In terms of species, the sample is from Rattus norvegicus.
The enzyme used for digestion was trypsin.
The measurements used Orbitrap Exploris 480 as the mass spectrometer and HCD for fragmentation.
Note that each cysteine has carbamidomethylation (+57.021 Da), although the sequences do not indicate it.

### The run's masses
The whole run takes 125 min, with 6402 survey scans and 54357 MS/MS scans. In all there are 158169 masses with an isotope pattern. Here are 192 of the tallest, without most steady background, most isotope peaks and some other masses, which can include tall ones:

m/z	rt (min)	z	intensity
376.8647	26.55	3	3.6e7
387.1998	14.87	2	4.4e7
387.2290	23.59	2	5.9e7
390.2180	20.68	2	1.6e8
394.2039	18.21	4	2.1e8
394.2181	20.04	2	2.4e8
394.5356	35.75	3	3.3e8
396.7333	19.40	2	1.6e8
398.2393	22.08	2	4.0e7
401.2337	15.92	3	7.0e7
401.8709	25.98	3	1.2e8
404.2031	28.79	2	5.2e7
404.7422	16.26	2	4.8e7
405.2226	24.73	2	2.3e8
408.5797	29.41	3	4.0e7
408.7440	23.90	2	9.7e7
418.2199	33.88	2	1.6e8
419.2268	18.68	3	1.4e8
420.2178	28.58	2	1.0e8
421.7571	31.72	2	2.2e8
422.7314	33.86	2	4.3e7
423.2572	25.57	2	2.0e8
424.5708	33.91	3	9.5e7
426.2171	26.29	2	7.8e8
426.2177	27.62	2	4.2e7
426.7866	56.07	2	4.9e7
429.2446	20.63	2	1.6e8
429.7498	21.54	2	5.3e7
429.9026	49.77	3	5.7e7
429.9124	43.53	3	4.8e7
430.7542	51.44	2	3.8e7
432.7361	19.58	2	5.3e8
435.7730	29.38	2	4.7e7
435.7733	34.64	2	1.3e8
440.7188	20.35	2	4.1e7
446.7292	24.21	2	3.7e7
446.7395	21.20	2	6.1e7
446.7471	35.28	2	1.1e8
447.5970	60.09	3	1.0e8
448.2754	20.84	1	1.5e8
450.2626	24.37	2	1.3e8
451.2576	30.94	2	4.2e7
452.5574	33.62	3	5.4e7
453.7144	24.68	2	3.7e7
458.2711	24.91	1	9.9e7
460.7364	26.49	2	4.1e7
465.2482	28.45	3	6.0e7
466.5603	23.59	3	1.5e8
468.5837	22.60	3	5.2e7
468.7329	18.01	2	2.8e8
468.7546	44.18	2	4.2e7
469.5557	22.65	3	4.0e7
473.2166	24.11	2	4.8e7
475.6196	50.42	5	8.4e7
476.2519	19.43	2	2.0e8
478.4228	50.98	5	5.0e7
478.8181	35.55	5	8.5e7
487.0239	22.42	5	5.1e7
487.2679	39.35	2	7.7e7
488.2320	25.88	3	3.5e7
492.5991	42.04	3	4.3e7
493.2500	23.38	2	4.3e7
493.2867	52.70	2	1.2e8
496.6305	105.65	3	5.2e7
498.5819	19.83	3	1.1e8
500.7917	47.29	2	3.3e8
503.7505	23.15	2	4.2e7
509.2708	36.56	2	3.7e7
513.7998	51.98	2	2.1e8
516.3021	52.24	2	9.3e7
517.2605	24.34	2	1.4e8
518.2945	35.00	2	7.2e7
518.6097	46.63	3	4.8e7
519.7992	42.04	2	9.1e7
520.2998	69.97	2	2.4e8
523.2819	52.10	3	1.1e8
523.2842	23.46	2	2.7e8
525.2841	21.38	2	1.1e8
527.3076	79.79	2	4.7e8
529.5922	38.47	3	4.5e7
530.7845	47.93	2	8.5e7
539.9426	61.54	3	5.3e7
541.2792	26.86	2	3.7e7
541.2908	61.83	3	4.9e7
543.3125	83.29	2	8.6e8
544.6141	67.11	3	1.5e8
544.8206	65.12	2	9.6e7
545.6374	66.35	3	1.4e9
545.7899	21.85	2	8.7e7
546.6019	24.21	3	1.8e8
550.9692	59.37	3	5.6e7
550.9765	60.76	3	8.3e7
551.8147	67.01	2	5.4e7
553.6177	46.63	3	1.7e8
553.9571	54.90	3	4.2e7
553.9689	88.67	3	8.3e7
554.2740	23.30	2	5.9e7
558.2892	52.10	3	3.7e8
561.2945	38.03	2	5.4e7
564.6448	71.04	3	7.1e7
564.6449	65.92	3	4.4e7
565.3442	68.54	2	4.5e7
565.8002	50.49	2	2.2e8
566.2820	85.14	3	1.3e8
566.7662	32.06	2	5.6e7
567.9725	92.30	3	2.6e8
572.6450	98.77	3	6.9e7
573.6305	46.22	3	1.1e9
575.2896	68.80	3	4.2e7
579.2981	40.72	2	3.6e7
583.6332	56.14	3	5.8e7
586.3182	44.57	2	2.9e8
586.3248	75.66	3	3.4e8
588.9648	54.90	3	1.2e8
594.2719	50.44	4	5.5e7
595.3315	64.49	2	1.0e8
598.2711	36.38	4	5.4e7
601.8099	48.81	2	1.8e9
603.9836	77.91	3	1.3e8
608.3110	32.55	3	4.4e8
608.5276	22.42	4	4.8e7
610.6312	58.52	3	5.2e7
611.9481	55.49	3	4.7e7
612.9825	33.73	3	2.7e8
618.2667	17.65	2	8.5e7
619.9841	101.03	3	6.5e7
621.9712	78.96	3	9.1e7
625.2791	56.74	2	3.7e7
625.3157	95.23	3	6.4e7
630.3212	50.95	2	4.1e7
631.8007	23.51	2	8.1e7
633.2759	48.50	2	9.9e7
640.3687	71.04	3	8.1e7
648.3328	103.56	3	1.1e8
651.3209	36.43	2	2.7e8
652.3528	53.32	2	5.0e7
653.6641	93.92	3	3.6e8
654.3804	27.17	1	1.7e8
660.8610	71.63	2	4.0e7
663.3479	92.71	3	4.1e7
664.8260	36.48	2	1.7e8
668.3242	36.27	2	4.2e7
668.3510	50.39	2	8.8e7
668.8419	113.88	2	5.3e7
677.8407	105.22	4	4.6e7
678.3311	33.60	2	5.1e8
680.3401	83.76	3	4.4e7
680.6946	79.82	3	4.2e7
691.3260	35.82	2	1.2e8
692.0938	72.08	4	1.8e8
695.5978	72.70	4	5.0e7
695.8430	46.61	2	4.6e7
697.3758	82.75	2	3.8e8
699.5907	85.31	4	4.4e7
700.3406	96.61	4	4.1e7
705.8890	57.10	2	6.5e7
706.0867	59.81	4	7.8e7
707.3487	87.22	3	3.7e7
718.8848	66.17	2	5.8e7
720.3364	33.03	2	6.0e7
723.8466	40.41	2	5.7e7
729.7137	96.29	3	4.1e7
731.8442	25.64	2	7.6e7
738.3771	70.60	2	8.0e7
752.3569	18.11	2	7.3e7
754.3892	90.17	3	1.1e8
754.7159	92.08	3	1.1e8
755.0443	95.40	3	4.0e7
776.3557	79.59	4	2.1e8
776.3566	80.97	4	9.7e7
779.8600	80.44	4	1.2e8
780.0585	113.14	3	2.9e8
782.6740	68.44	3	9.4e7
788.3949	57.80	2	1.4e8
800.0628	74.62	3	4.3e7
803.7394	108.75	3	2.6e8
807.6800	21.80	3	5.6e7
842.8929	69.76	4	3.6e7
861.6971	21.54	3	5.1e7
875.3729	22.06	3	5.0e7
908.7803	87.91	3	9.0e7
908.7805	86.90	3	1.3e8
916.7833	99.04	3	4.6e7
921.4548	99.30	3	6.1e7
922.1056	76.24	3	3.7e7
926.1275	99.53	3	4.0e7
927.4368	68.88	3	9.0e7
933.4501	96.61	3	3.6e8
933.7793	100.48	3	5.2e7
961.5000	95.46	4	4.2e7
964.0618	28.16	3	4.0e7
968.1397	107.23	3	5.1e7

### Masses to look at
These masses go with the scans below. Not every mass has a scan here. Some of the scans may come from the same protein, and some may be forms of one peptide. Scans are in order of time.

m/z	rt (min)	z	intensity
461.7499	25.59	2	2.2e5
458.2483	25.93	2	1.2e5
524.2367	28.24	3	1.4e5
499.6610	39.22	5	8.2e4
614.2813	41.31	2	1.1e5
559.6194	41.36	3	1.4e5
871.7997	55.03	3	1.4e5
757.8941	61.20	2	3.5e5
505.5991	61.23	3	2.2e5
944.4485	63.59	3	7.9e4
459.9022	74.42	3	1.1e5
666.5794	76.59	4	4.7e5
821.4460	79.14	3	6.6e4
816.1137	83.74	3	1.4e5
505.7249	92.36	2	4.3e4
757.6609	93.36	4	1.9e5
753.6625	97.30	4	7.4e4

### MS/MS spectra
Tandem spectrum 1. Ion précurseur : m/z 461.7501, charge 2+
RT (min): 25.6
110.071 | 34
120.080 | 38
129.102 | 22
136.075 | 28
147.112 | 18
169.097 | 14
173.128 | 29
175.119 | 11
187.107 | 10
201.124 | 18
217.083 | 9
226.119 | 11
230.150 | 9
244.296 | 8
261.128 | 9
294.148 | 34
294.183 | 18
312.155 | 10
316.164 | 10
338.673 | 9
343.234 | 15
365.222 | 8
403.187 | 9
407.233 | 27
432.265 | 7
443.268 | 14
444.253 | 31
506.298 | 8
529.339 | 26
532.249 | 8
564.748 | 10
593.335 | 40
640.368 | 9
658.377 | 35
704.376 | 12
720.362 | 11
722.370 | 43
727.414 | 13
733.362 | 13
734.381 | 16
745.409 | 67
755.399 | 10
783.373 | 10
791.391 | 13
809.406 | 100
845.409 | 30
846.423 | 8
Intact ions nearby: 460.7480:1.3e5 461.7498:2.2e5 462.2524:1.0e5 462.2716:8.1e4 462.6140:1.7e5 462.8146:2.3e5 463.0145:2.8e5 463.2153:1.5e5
Assignment: LSESVLM[Oxidation]K (99%)
Protein: Serine/threonine-protein kinase BRSK1 (Brsk1, B2DD29) (or a close relative)
Ions assigned: 147.112 is y1 | 294.148 is y2 | 407.233 is y3 | 506.298 is y4 | 593.335 is y5 | 722.370 is y6 | 809.406 is y7 | 201.124 is b2 | 129.102 is y1-H2O | 230.150 is y2-CH4SO | 343.234 is y3-CH4SO | 658.377 is y6-CH4SO | 704.376 is y6-H2O | 745.409 is y7-CH4SO | 791.391 is y7-H2O | 312.155 is b3-H2O | 173.128 is a2

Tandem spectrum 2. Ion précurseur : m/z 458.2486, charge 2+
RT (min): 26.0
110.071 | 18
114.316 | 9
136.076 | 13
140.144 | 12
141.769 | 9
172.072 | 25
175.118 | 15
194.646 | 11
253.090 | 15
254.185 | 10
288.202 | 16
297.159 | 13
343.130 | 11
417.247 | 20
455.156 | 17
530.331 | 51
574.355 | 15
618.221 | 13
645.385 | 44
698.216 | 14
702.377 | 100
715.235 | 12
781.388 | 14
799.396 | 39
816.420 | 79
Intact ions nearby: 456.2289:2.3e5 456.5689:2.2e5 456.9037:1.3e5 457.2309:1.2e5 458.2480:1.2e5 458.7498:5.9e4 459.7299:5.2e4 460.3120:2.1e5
Assignment: VNGDIEIR (99%)
Protein: Synapsin-3 (Syn3, O70441)
Ions assigned: 175.118 is y1 | 288.202 is y2 | 417.247 is y3 | 530.331 is y4 | 702.377 is y6 | 816.420 is y7 | 799.396 is y7-NH3 | 172.072 is internal-NG

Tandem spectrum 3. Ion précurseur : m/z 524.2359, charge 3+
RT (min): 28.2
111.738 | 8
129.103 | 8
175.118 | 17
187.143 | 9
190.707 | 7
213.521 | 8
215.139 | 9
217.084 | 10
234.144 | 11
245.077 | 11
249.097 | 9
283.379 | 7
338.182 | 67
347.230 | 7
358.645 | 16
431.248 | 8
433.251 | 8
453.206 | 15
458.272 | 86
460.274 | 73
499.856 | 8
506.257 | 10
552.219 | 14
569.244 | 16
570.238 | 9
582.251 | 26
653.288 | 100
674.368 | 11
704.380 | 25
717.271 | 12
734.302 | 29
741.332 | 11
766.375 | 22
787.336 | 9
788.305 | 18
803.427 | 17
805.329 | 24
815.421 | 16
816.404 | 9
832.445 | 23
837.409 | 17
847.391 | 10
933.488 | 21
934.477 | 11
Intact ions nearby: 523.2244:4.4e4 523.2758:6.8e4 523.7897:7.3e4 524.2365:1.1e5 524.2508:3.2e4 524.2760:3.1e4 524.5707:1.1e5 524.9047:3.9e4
Assignment: QHAYSM[Oxidation]ALAEDYR (99%)
Protein: Synapsin-3 (Syn3, O70441)
Ions assigned: 175.118 is y1 | 338.182 is y2 | 453.206 is y3 | 582.251 is y4 | 653.288 is y5 | 766.375 is y6 | 837.409 is y7 | 805.329 is b7 | 249.097 is b2-NH3 | 569.244 is b5-H2O | 717.271 is b6-NH3 | 358.645 is b6-H2O++ | 741.332 is b7-CH4SO | 788.305 is b7-NH3 | 217.084 is internal-ED-CO | 245.077 is internal-ED

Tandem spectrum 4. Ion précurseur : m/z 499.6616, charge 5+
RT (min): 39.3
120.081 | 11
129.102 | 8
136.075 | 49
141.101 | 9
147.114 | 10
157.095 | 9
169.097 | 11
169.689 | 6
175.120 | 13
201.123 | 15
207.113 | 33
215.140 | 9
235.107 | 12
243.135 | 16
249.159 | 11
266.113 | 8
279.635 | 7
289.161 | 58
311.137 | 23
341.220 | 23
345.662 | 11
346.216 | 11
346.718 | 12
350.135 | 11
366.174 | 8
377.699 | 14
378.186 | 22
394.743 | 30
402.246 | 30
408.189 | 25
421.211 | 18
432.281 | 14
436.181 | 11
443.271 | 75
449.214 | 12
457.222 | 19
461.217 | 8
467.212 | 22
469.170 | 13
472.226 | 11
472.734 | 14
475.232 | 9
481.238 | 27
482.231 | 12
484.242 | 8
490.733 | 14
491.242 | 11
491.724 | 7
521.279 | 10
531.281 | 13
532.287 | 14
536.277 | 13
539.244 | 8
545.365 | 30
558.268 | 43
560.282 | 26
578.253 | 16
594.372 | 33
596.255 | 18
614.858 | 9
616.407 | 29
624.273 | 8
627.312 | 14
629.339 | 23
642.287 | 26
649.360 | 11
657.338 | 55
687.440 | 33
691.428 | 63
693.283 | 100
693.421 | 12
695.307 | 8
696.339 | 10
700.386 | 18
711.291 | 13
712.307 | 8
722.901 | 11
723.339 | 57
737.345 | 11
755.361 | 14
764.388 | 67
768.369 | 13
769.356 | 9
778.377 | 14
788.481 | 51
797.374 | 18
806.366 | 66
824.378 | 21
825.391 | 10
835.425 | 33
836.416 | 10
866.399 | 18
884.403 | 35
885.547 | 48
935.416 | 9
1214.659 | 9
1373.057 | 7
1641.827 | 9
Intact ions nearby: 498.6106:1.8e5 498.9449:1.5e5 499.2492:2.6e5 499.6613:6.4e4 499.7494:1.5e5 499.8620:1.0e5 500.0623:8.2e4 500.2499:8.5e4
Assignment: ELSHEDLEPPPEHVPPPPRPPK (99%)
Protein: Tyrosine-protein phosphatase non-receptor type 1 (Ptpn1, P20417)
Ions assigned: 147.114 is y1 | 341.220 is y3 | 249.159 is y4++ | 594.372 is y5 | 691.428 is y6 | 346.216 is y6++ | 788.481 is y7 | 394.743 is y7++ | 885.547 is y8 | 443.271 is y8++ | 722.901 is y13++ | 243.135 is b2 | 711.291 is b6 | 824.378 is b7 | 129.102 is y1-H2O | 449.214 is b4-H2O | 578.253 is b5-H2O | 693.283 is b6-H2O | 806.366 is b7-H2O | 935.416 is b8-H2O | 215.140 is a2 | 421.211 is internal-EPPP | 461.217 is internal-PPEH | 469.170 is internal-SHED | 558.268 is internal-PPPEH | 560.282 is internal-PPEHV | 657.338 is internal-PPPEHV

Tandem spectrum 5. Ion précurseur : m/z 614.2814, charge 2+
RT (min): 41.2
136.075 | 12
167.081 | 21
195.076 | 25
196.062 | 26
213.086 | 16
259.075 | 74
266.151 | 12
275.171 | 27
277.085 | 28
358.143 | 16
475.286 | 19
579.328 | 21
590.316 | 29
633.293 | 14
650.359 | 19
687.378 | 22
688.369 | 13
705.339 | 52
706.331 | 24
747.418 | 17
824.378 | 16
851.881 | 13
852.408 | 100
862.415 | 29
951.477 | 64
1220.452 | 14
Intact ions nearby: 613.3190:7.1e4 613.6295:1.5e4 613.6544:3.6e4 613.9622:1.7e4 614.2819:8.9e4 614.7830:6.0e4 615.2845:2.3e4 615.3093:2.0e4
Assignment: EM[Oxidation]VFDDTNLK (99%)
Protein: Tyrosine-protein phosphatase non-receptor type 1 (Ptpn1, P20417)
Ions assigned: 475.286 is y4 | 590.316 is y5 | 705.339 is y6 | 852.408 is y7 | 951.477 is y8 | 277.085 is b2 | 213.086 is b2-CH4SO | 259.075 is b2-H2O | 358.143 is b3-H2O

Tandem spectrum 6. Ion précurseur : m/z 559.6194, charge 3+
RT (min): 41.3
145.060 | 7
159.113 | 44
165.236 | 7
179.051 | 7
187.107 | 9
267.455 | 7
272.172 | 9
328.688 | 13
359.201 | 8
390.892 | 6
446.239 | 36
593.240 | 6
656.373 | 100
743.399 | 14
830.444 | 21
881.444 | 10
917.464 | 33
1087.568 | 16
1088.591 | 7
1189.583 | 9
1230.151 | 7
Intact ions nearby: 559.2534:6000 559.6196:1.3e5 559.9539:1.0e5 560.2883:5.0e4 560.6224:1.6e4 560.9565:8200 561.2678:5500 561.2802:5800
Assignment: SVSGASTGLSSSPLSSPR (99%)
Protein: Serine/threonine-protein kinase BRSK1 (Brsk1, B2DD29)
Ions assigned: 272.172 is y2 | 359.201 is y3 | 446.239 is y4 | 656.373 is y6 | 328.688 is y6++ | 743.399 is y7 | 917.464 is y9 | 1087.568 is y11 | 187.107 is b2 | 159.113 is a2 | 145.060 is internal-SG

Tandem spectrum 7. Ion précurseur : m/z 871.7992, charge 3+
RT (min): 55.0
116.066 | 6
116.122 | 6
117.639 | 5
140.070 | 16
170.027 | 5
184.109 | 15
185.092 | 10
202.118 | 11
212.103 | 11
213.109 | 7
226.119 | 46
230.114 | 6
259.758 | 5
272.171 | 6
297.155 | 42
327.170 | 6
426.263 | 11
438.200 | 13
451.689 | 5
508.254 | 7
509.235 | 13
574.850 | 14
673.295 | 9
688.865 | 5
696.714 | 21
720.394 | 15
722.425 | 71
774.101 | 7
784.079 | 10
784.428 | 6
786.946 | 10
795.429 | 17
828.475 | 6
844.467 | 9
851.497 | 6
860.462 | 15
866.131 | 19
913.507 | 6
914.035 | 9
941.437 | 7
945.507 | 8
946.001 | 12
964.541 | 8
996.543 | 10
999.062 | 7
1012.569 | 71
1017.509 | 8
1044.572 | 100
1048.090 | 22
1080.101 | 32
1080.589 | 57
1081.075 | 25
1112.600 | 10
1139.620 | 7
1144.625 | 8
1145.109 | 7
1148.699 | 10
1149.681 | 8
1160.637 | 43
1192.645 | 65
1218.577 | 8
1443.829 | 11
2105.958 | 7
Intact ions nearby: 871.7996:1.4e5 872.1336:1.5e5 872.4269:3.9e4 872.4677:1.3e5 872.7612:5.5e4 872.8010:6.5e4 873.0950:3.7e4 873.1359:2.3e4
Assignment: QTPQAPTGLM[Oxidation]EPPTPVTPVVQRPR (90%)
Protein: Synapsin-3 (Syn3, O70441)
Ions assigned: 272.171 is y2 | 426.263 is y7++ | 1148.699 is y10 | 574.850 is y10++ | 1443.829 is y13 | 722.425 is y13++ | 786.946 is y14++ | 860.462 is y15++ | 945.507 is y17++ | 1044.572 is y19++ | 1080.101 is y20++ | 1192.645 is y22++ | 795.429 is y22+++ | 230.114 is b2 | 327.170 is b3 | 1012.569 is y19-CH4SO++ | 1048.090 is y20-CH4SO++ | 1160.637 is y22-CH4SO++ | 212.103 is b2-H2O | 438.200 is b4-NH3 | 508.254 is b5-H2O | 509.235 is b5-NH3 | 202.118 is a2 | 866.131 is precursor-NH3+++ | 226.119 is internal-PQ | 297.155 is internal-PQA | 946.001 is y17++ 13C

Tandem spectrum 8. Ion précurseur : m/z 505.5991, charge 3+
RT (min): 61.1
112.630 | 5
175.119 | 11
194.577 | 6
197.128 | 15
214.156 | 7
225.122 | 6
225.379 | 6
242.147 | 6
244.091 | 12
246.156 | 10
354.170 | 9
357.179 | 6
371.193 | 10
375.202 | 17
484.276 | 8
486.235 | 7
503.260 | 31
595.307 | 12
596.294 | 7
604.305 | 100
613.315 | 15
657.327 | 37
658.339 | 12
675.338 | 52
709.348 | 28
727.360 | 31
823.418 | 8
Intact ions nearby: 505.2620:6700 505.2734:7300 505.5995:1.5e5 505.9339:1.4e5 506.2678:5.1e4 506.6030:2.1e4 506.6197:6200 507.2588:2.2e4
Assignment: QLELENLATQEAR (99%)
Protein: Tyrosine-protein phosphatase non-receptor type 1 (Ptpn1, P20417)
Ions assigned: 175.119 is y1 | 246.156 is y2 | 375.202 is y3 | 503.260 is y4 | 604.305 is y5 | 675.338 is y6 | 242.147 is b2 | 371.193 is b3 | 484.276 is b4 | 613.315 is b5 | 727.360 is b6 | 486.235 is y4-NH3 | 657.327 is y6-H2O | 225.122 is b2-NH3 | 354.170 is b3-NH3 | 595.307 is b5-H2O | 596.294 is b5-NH3 | 709.348 is b6-H2O | 823.418 is b7-NH3 | 214.156 is a2 | 244.091 is internal-EN | 357.179 is internal-LEN

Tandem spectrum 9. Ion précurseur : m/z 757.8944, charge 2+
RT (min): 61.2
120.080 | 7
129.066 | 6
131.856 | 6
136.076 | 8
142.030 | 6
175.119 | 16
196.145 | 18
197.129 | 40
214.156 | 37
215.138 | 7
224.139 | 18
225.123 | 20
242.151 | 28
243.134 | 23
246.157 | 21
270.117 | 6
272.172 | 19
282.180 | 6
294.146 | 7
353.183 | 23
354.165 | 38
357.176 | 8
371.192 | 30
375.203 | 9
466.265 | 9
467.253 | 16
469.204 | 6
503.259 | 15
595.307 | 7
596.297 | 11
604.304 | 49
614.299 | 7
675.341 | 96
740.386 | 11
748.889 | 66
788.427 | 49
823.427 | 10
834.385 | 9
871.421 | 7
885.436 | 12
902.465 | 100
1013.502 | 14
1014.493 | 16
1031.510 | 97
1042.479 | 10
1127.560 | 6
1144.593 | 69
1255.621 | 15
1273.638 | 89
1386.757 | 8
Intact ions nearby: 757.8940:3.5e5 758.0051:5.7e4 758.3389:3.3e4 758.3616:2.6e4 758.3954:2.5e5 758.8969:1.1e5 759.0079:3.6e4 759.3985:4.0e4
The same neutral mass as scan 8, at another charge and at about the same time. Shared peaks include that scan's b2, b3, y1, y2, y4, y5 and y6.
Assignment: QLELENLATQEAR (99%)
Protein: Tyrosine-protein phosphatase non-receptor type 1 (Ptpn1, P20417)
Ions assigned: 175.119 is y1 | 246.157 is y2 | 503.259 is y4 | 604.304 is y5 | 675.341 is y6 | 788.427 is y7 | 902.465 is y8 | 1031.510 is y9 | 1144.593 is y10 | 1273.638 is y11 | 242.151 is b2 | 371.192 is b3 | 885.436 is y8-NH3 | 1013.502 is y9-H2O | 1014.493 is y9-NH3 | 1127.560 is y10-NH3 | 1255.621 is y11-H2O | 224.139 is b2-H2O | 225.123 is b2-NH3 | 353.183 is b3-H2O | 354.165 is b3-NH3 | 466.265 is b4-H2O | 467.253 is b4-NH3 | 595.307 is b5-H2O | 596.297 is b5-NH3 | 823.427 is b7-NH3 | 214.156 is a2 | 748.889 is precursor-H2O++ | 215.138 is internal-LE-CO | 243.134 is internal-LE | 357.176 is internal-LEN

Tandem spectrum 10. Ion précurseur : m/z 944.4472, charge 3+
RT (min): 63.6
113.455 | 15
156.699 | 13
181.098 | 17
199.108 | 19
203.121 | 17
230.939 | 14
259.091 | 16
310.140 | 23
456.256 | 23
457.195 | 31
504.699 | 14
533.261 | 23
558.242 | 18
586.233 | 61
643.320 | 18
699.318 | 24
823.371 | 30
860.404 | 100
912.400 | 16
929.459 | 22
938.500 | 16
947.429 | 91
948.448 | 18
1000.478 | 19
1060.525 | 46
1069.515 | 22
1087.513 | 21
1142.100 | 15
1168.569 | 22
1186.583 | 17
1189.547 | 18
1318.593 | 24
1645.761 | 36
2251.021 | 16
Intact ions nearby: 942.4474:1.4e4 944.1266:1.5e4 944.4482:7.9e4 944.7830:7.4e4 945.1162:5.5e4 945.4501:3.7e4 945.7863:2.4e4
Assignment: MVGGGLQSAQASVPTEEELSPTEEEQK (90%)
Protein: Tyrosine-protein phosphatase non-receptor type 1 (Ptpn1, P20417)
Ions assigned: 533.261 is y4 | 860.404 is y7 | 947.429 is y8 | 1060.525 is y9 | 1189.547 is y10 | 1318.593 is y11 | 1645.761 is y14 | 823.371 is y14++ | 643.320 is b7 | 929.459 is b10 | 1000.478 is b11 | 1087.513 is b12 | 1186.583 is b13 | 1069.515 is b12-H2O | 1168.569 is b13-H2O | 203.121 is a2 | 199.108 is internal-PT | 259.091 is internal-EE | 457.195 is internal-PTEE | 586.233 is internal-PTEEE | 699.318 is internal-PTEEEL

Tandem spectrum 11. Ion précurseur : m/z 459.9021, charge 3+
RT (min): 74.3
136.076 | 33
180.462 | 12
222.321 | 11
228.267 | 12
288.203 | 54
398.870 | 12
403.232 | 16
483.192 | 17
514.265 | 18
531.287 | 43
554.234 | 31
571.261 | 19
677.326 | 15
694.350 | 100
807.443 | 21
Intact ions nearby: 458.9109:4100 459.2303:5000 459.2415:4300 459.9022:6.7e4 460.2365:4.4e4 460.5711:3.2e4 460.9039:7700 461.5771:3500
Assignment: AGNWAAIYQDIR (90%)
Protein: Tyrosine-protein phosphatase non-receptor type 1 (Ptpn1, P20417)
Ions assigned: 288.203 is y2 | 403.232 is y3 | 531.287 is y4 | 694.350 is y5 | 571.261 is b6 | 514.265 is y4-NH3 | 677.326 is y5-NH3 | 554.234 is b6-NH3 | 136.076 is immonium Y

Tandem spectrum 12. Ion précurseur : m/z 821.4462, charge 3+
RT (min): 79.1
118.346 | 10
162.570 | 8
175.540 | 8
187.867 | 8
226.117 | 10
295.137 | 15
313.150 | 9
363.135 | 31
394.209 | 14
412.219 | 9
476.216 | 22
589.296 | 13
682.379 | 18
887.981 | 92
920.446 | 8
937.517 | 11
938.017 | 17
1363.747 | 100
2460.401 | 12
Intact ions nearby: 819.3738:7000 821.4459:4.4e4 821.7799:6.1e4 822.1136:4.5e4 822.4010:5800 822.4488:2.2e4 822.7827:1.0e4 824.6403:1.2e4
Assignment: M[Oxidation]SQLLVPGASVPSPLRPWGPQTK (60%) or none of these (40%)
Protein: Synapsin-3 (Syn3, O70441), if the peptide is right
Ions assigned: 1363.747 is y12 | 682.379 is y12++ | 887.981 is y17++ | 937.517 is y18++ | 363.135 is b3 | 476.216 is b4 | 589.296 is b5 | 412.219 is b4-CH4SO | 226.117 is internal-PQ | 313.150 is internal-PGAS | 938.017 is y18++ 13C

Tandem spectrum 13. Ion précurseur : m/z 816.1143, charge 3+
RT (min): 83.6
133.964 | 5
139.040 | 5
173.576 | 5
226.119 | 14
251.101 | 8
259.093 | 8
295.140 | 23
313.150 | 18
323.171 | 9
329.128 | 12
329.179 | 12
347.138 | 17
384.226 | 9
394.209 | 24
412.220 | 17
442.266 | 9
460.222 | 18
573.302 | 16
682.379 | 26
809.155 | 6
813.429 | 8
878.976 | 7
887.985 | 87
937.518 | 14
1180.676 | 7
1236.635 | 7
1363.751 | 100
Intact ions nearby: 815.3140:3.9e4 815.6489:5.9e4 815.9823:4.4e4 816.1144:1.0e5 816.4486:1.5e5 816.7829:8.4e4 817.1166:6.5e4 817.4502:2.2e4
Assignment: MSQLLVPGASVPSPLRPWGPQTK (90%)
Protein: Synapsin-3 (Syn3, O70441)
Ions assigned: 813.429 is y7 | 1363.751 is y12 | 682.379 is y12++ | 887.985 is y17++ | 937.518 is y18++ | 347.138 is b3 | 460.222 is b4 | 573.302 is b5 | 878.976 is y17-H2O++ | 329.128 is b3-H2O | 226.119 is internal-PQ | 313.150 is internal-PGAS | 329.179 is internal-SQL | 412.220 is internal-PGASV | 442.266 is internal-SQLL

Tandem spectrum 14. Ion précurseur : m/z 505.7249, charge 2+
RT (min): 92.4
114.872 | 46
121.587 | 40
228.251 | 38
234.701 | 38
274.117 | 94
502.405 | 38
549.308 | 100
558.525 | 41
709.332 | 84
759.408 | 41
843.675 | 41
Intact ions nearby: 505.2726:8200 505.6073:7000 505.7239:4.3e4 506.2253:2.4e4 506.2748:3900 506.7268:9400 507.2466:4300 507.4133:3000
Assignment: DGECQFVR (90%)
Protein: Plexin-A3 (Plxna3, D3ZPX4)
Ions assigned: 549.308 is y4 | 709.332 is y5

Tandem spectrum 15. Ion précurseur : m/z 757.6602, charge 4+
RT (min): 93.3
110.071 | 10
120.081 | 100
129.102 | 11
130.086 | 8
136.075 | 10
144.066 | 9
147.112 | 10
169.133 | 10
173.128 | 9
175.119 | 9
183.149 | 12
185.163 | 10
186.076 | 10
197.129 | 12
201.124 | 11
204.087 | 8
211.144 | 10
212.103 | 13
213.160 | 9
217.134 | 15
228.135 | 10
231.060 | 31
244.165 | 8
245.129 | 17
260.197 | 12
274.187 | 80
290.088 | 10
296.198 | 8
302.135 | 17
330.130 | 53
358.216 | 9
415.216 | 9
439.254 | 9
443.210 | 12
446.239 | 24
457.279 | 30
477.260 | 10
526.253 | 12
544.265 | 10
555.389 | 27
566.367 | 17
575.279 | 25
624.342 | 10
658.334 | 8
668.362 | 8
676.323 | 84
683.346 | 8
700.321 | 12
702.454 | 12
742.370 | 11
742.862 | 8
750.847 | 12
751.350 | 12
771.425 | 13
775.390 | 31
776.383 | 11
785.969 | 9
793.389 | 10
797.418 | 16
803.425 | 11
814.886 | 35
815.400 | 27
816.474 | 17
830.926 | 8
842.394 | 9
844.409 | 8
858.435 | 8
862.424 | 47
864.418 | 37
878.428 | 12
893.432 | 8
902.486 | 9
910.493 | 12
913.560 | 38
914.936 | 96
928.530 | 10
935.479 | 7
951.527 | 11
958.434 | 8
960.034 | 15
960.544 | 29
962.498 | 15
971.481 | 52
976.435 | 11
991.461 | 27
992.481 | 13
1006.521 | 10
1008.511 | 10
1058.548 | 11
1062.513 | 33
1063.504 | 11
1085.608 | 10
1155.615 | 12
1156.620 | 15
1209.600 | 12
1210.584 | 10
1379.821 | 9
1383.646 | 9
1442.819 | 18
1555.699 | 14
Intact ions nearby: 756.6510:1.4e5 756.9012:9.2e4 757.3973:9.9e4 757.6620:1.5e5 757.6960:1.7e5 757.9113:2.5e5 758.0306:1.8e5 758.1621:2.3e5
Assignment: FPLVEQTFFPNHKPM[Oxidation]LTAPNFPVVIK (90%)
Protein: Synapsin-3 (Syn3, O70441)
Ions assigned: 147.112 is y1 | 260.197 is y2 | 555.389 is y5 | 702.454 is y6 | 913.560 is y8 | 1442.819 is y13 | 785.969 is y14++ | 960.034 is y17++ | 668.362 is y23++++ | 245.129 is b2 | 358.216 is b3 | 457.279 is b4 | 962.498 is b8 | 129.102 is y1-H2O | 130.086 is y1-NH3 | 902.486 is y16-H2O++ | 951.527 is y17-NH3++ | 797.418 is b7-H2O | 217.134 is a2 | 296.198 is internal-PVV | 439.254 is internal-PLVE | 477.260 is internal-PNHK | 110.071 is immonium H | 120.081 is immonium F | 960.544 is y17++ 13C

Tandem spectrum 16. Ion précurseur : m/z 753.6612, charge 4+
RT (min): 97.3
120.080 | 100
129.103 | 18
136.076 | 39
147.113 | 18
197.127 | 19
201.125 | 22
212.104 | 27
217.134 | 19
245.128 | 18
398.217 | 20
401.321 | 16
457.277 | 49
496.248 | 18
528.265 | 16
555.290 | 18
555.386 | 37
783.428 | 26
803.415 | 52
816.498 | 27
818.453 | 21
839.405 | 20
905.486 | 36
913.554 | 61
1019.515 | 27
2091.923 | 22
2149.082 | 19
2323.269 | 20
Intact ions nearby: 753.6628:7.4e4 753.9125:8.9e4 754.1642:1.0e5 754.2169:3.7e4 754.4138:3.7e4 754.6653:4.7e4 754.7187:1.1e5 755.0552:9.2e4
Against scan 15, the neutral mass is about 16.00 Da lighter. The peaks in common include scan 15's b2, b4, y1, y5 and y8.
Assignment: FPLVEQTFFPNHKPMLTAPNFPVVIK (60%) or none of these (40%)
Protein: Synapsin-3 (Syn3, O70441), if the peptide is right
Ions assigned: 147.113 is y1 | 555.386 is y5 | 816.498 is y7 | 913.554 is y8 | 245.128 is b2 | 457.277 is b4 | 129.103 is y1-H2O | 217.134 is a2 | 197.127 is internal-PV | 212.104 is internal-PN | 555.290 is internal-PNFPV | 120.080 is immonium F

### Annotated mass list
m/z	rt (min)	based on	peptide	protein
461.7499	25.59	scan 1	LSESVLM[Oxidation]K	Brsk1 (or a close relative)
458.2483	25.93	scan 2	VNGDIEIR	Syn3
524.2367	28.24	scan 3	QHAYSM[Oxidation]ALAEDYR	Syn3
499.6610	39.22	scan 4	ELSHEDLEPPPEHVPPPPRPPK	Ptpn1
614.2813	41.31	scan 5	EM[Oxidation]VFDDTNLK	Ptpn1
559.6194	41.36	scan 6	SVSGASTGLSSSPLSSPR	Brsk1
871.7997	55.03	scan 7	QTPQAPTGLM[Oxidation]EPPTPVTPVVQRPR	Syn3
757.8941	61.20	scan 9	QLELENLATQEAR	Ptpn1
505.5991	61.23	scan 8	QLELENLATQEAR	Ptpn1
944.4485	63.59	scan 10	MVGGGLQSAQASVPTEEELSPTEEEQK	Ptpn1
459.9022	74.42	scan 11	AGNWAAIYQDIR	Ptpn1
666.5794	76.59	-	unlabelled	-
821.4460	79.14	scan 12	M[Oxidation]SQLLVPGASVPSPLRPWGPQTK (uncertain)	Syn3, if the peptide is right
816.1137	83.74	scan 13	MSQLLVPGASVPSPLRPWGPQTK	Syn3
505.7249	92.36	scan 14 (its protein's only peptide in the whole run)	DGECQFVR	Plxna3 (rests on one peptide)
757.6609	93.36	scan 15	FPLVEQTFFPNHKPM[Oxidation]LTAPNFPVVIK	Syn3
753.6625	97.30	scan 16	FPLVEQTFFPNHKPMLTAPNFPVVIK (uncertain)	Syn3, if the peptide is right

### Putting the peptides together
- Scans 1 and 6: 2 peptides of Serine/threonine-protein kinase BRSK1 (Brsk1, B2DD29). These scans cover residues 70-77 and 432-449 of its 778 residues. 1 of the peptides could also come from a close relative.
- Scans 2, 3, 7, 13 and 15: 5 peptides of Synapsin-3 (Syn3, O70441). These scans cover residues 69-92, 113-120, 165-177, 222-247 and 392-414 of its 579 residues. Scans 12 and 16 may belong here too.
- Scans 4, 5, 8, 9, 10 and 11: 5 peptides of Tyrosine-protein phosphatase non-receptor type 1 (Ptpn1, P20417). These scans cover residues 13-24, 132-141, 157-169, 293-314 and 373-399 of its 432 residues.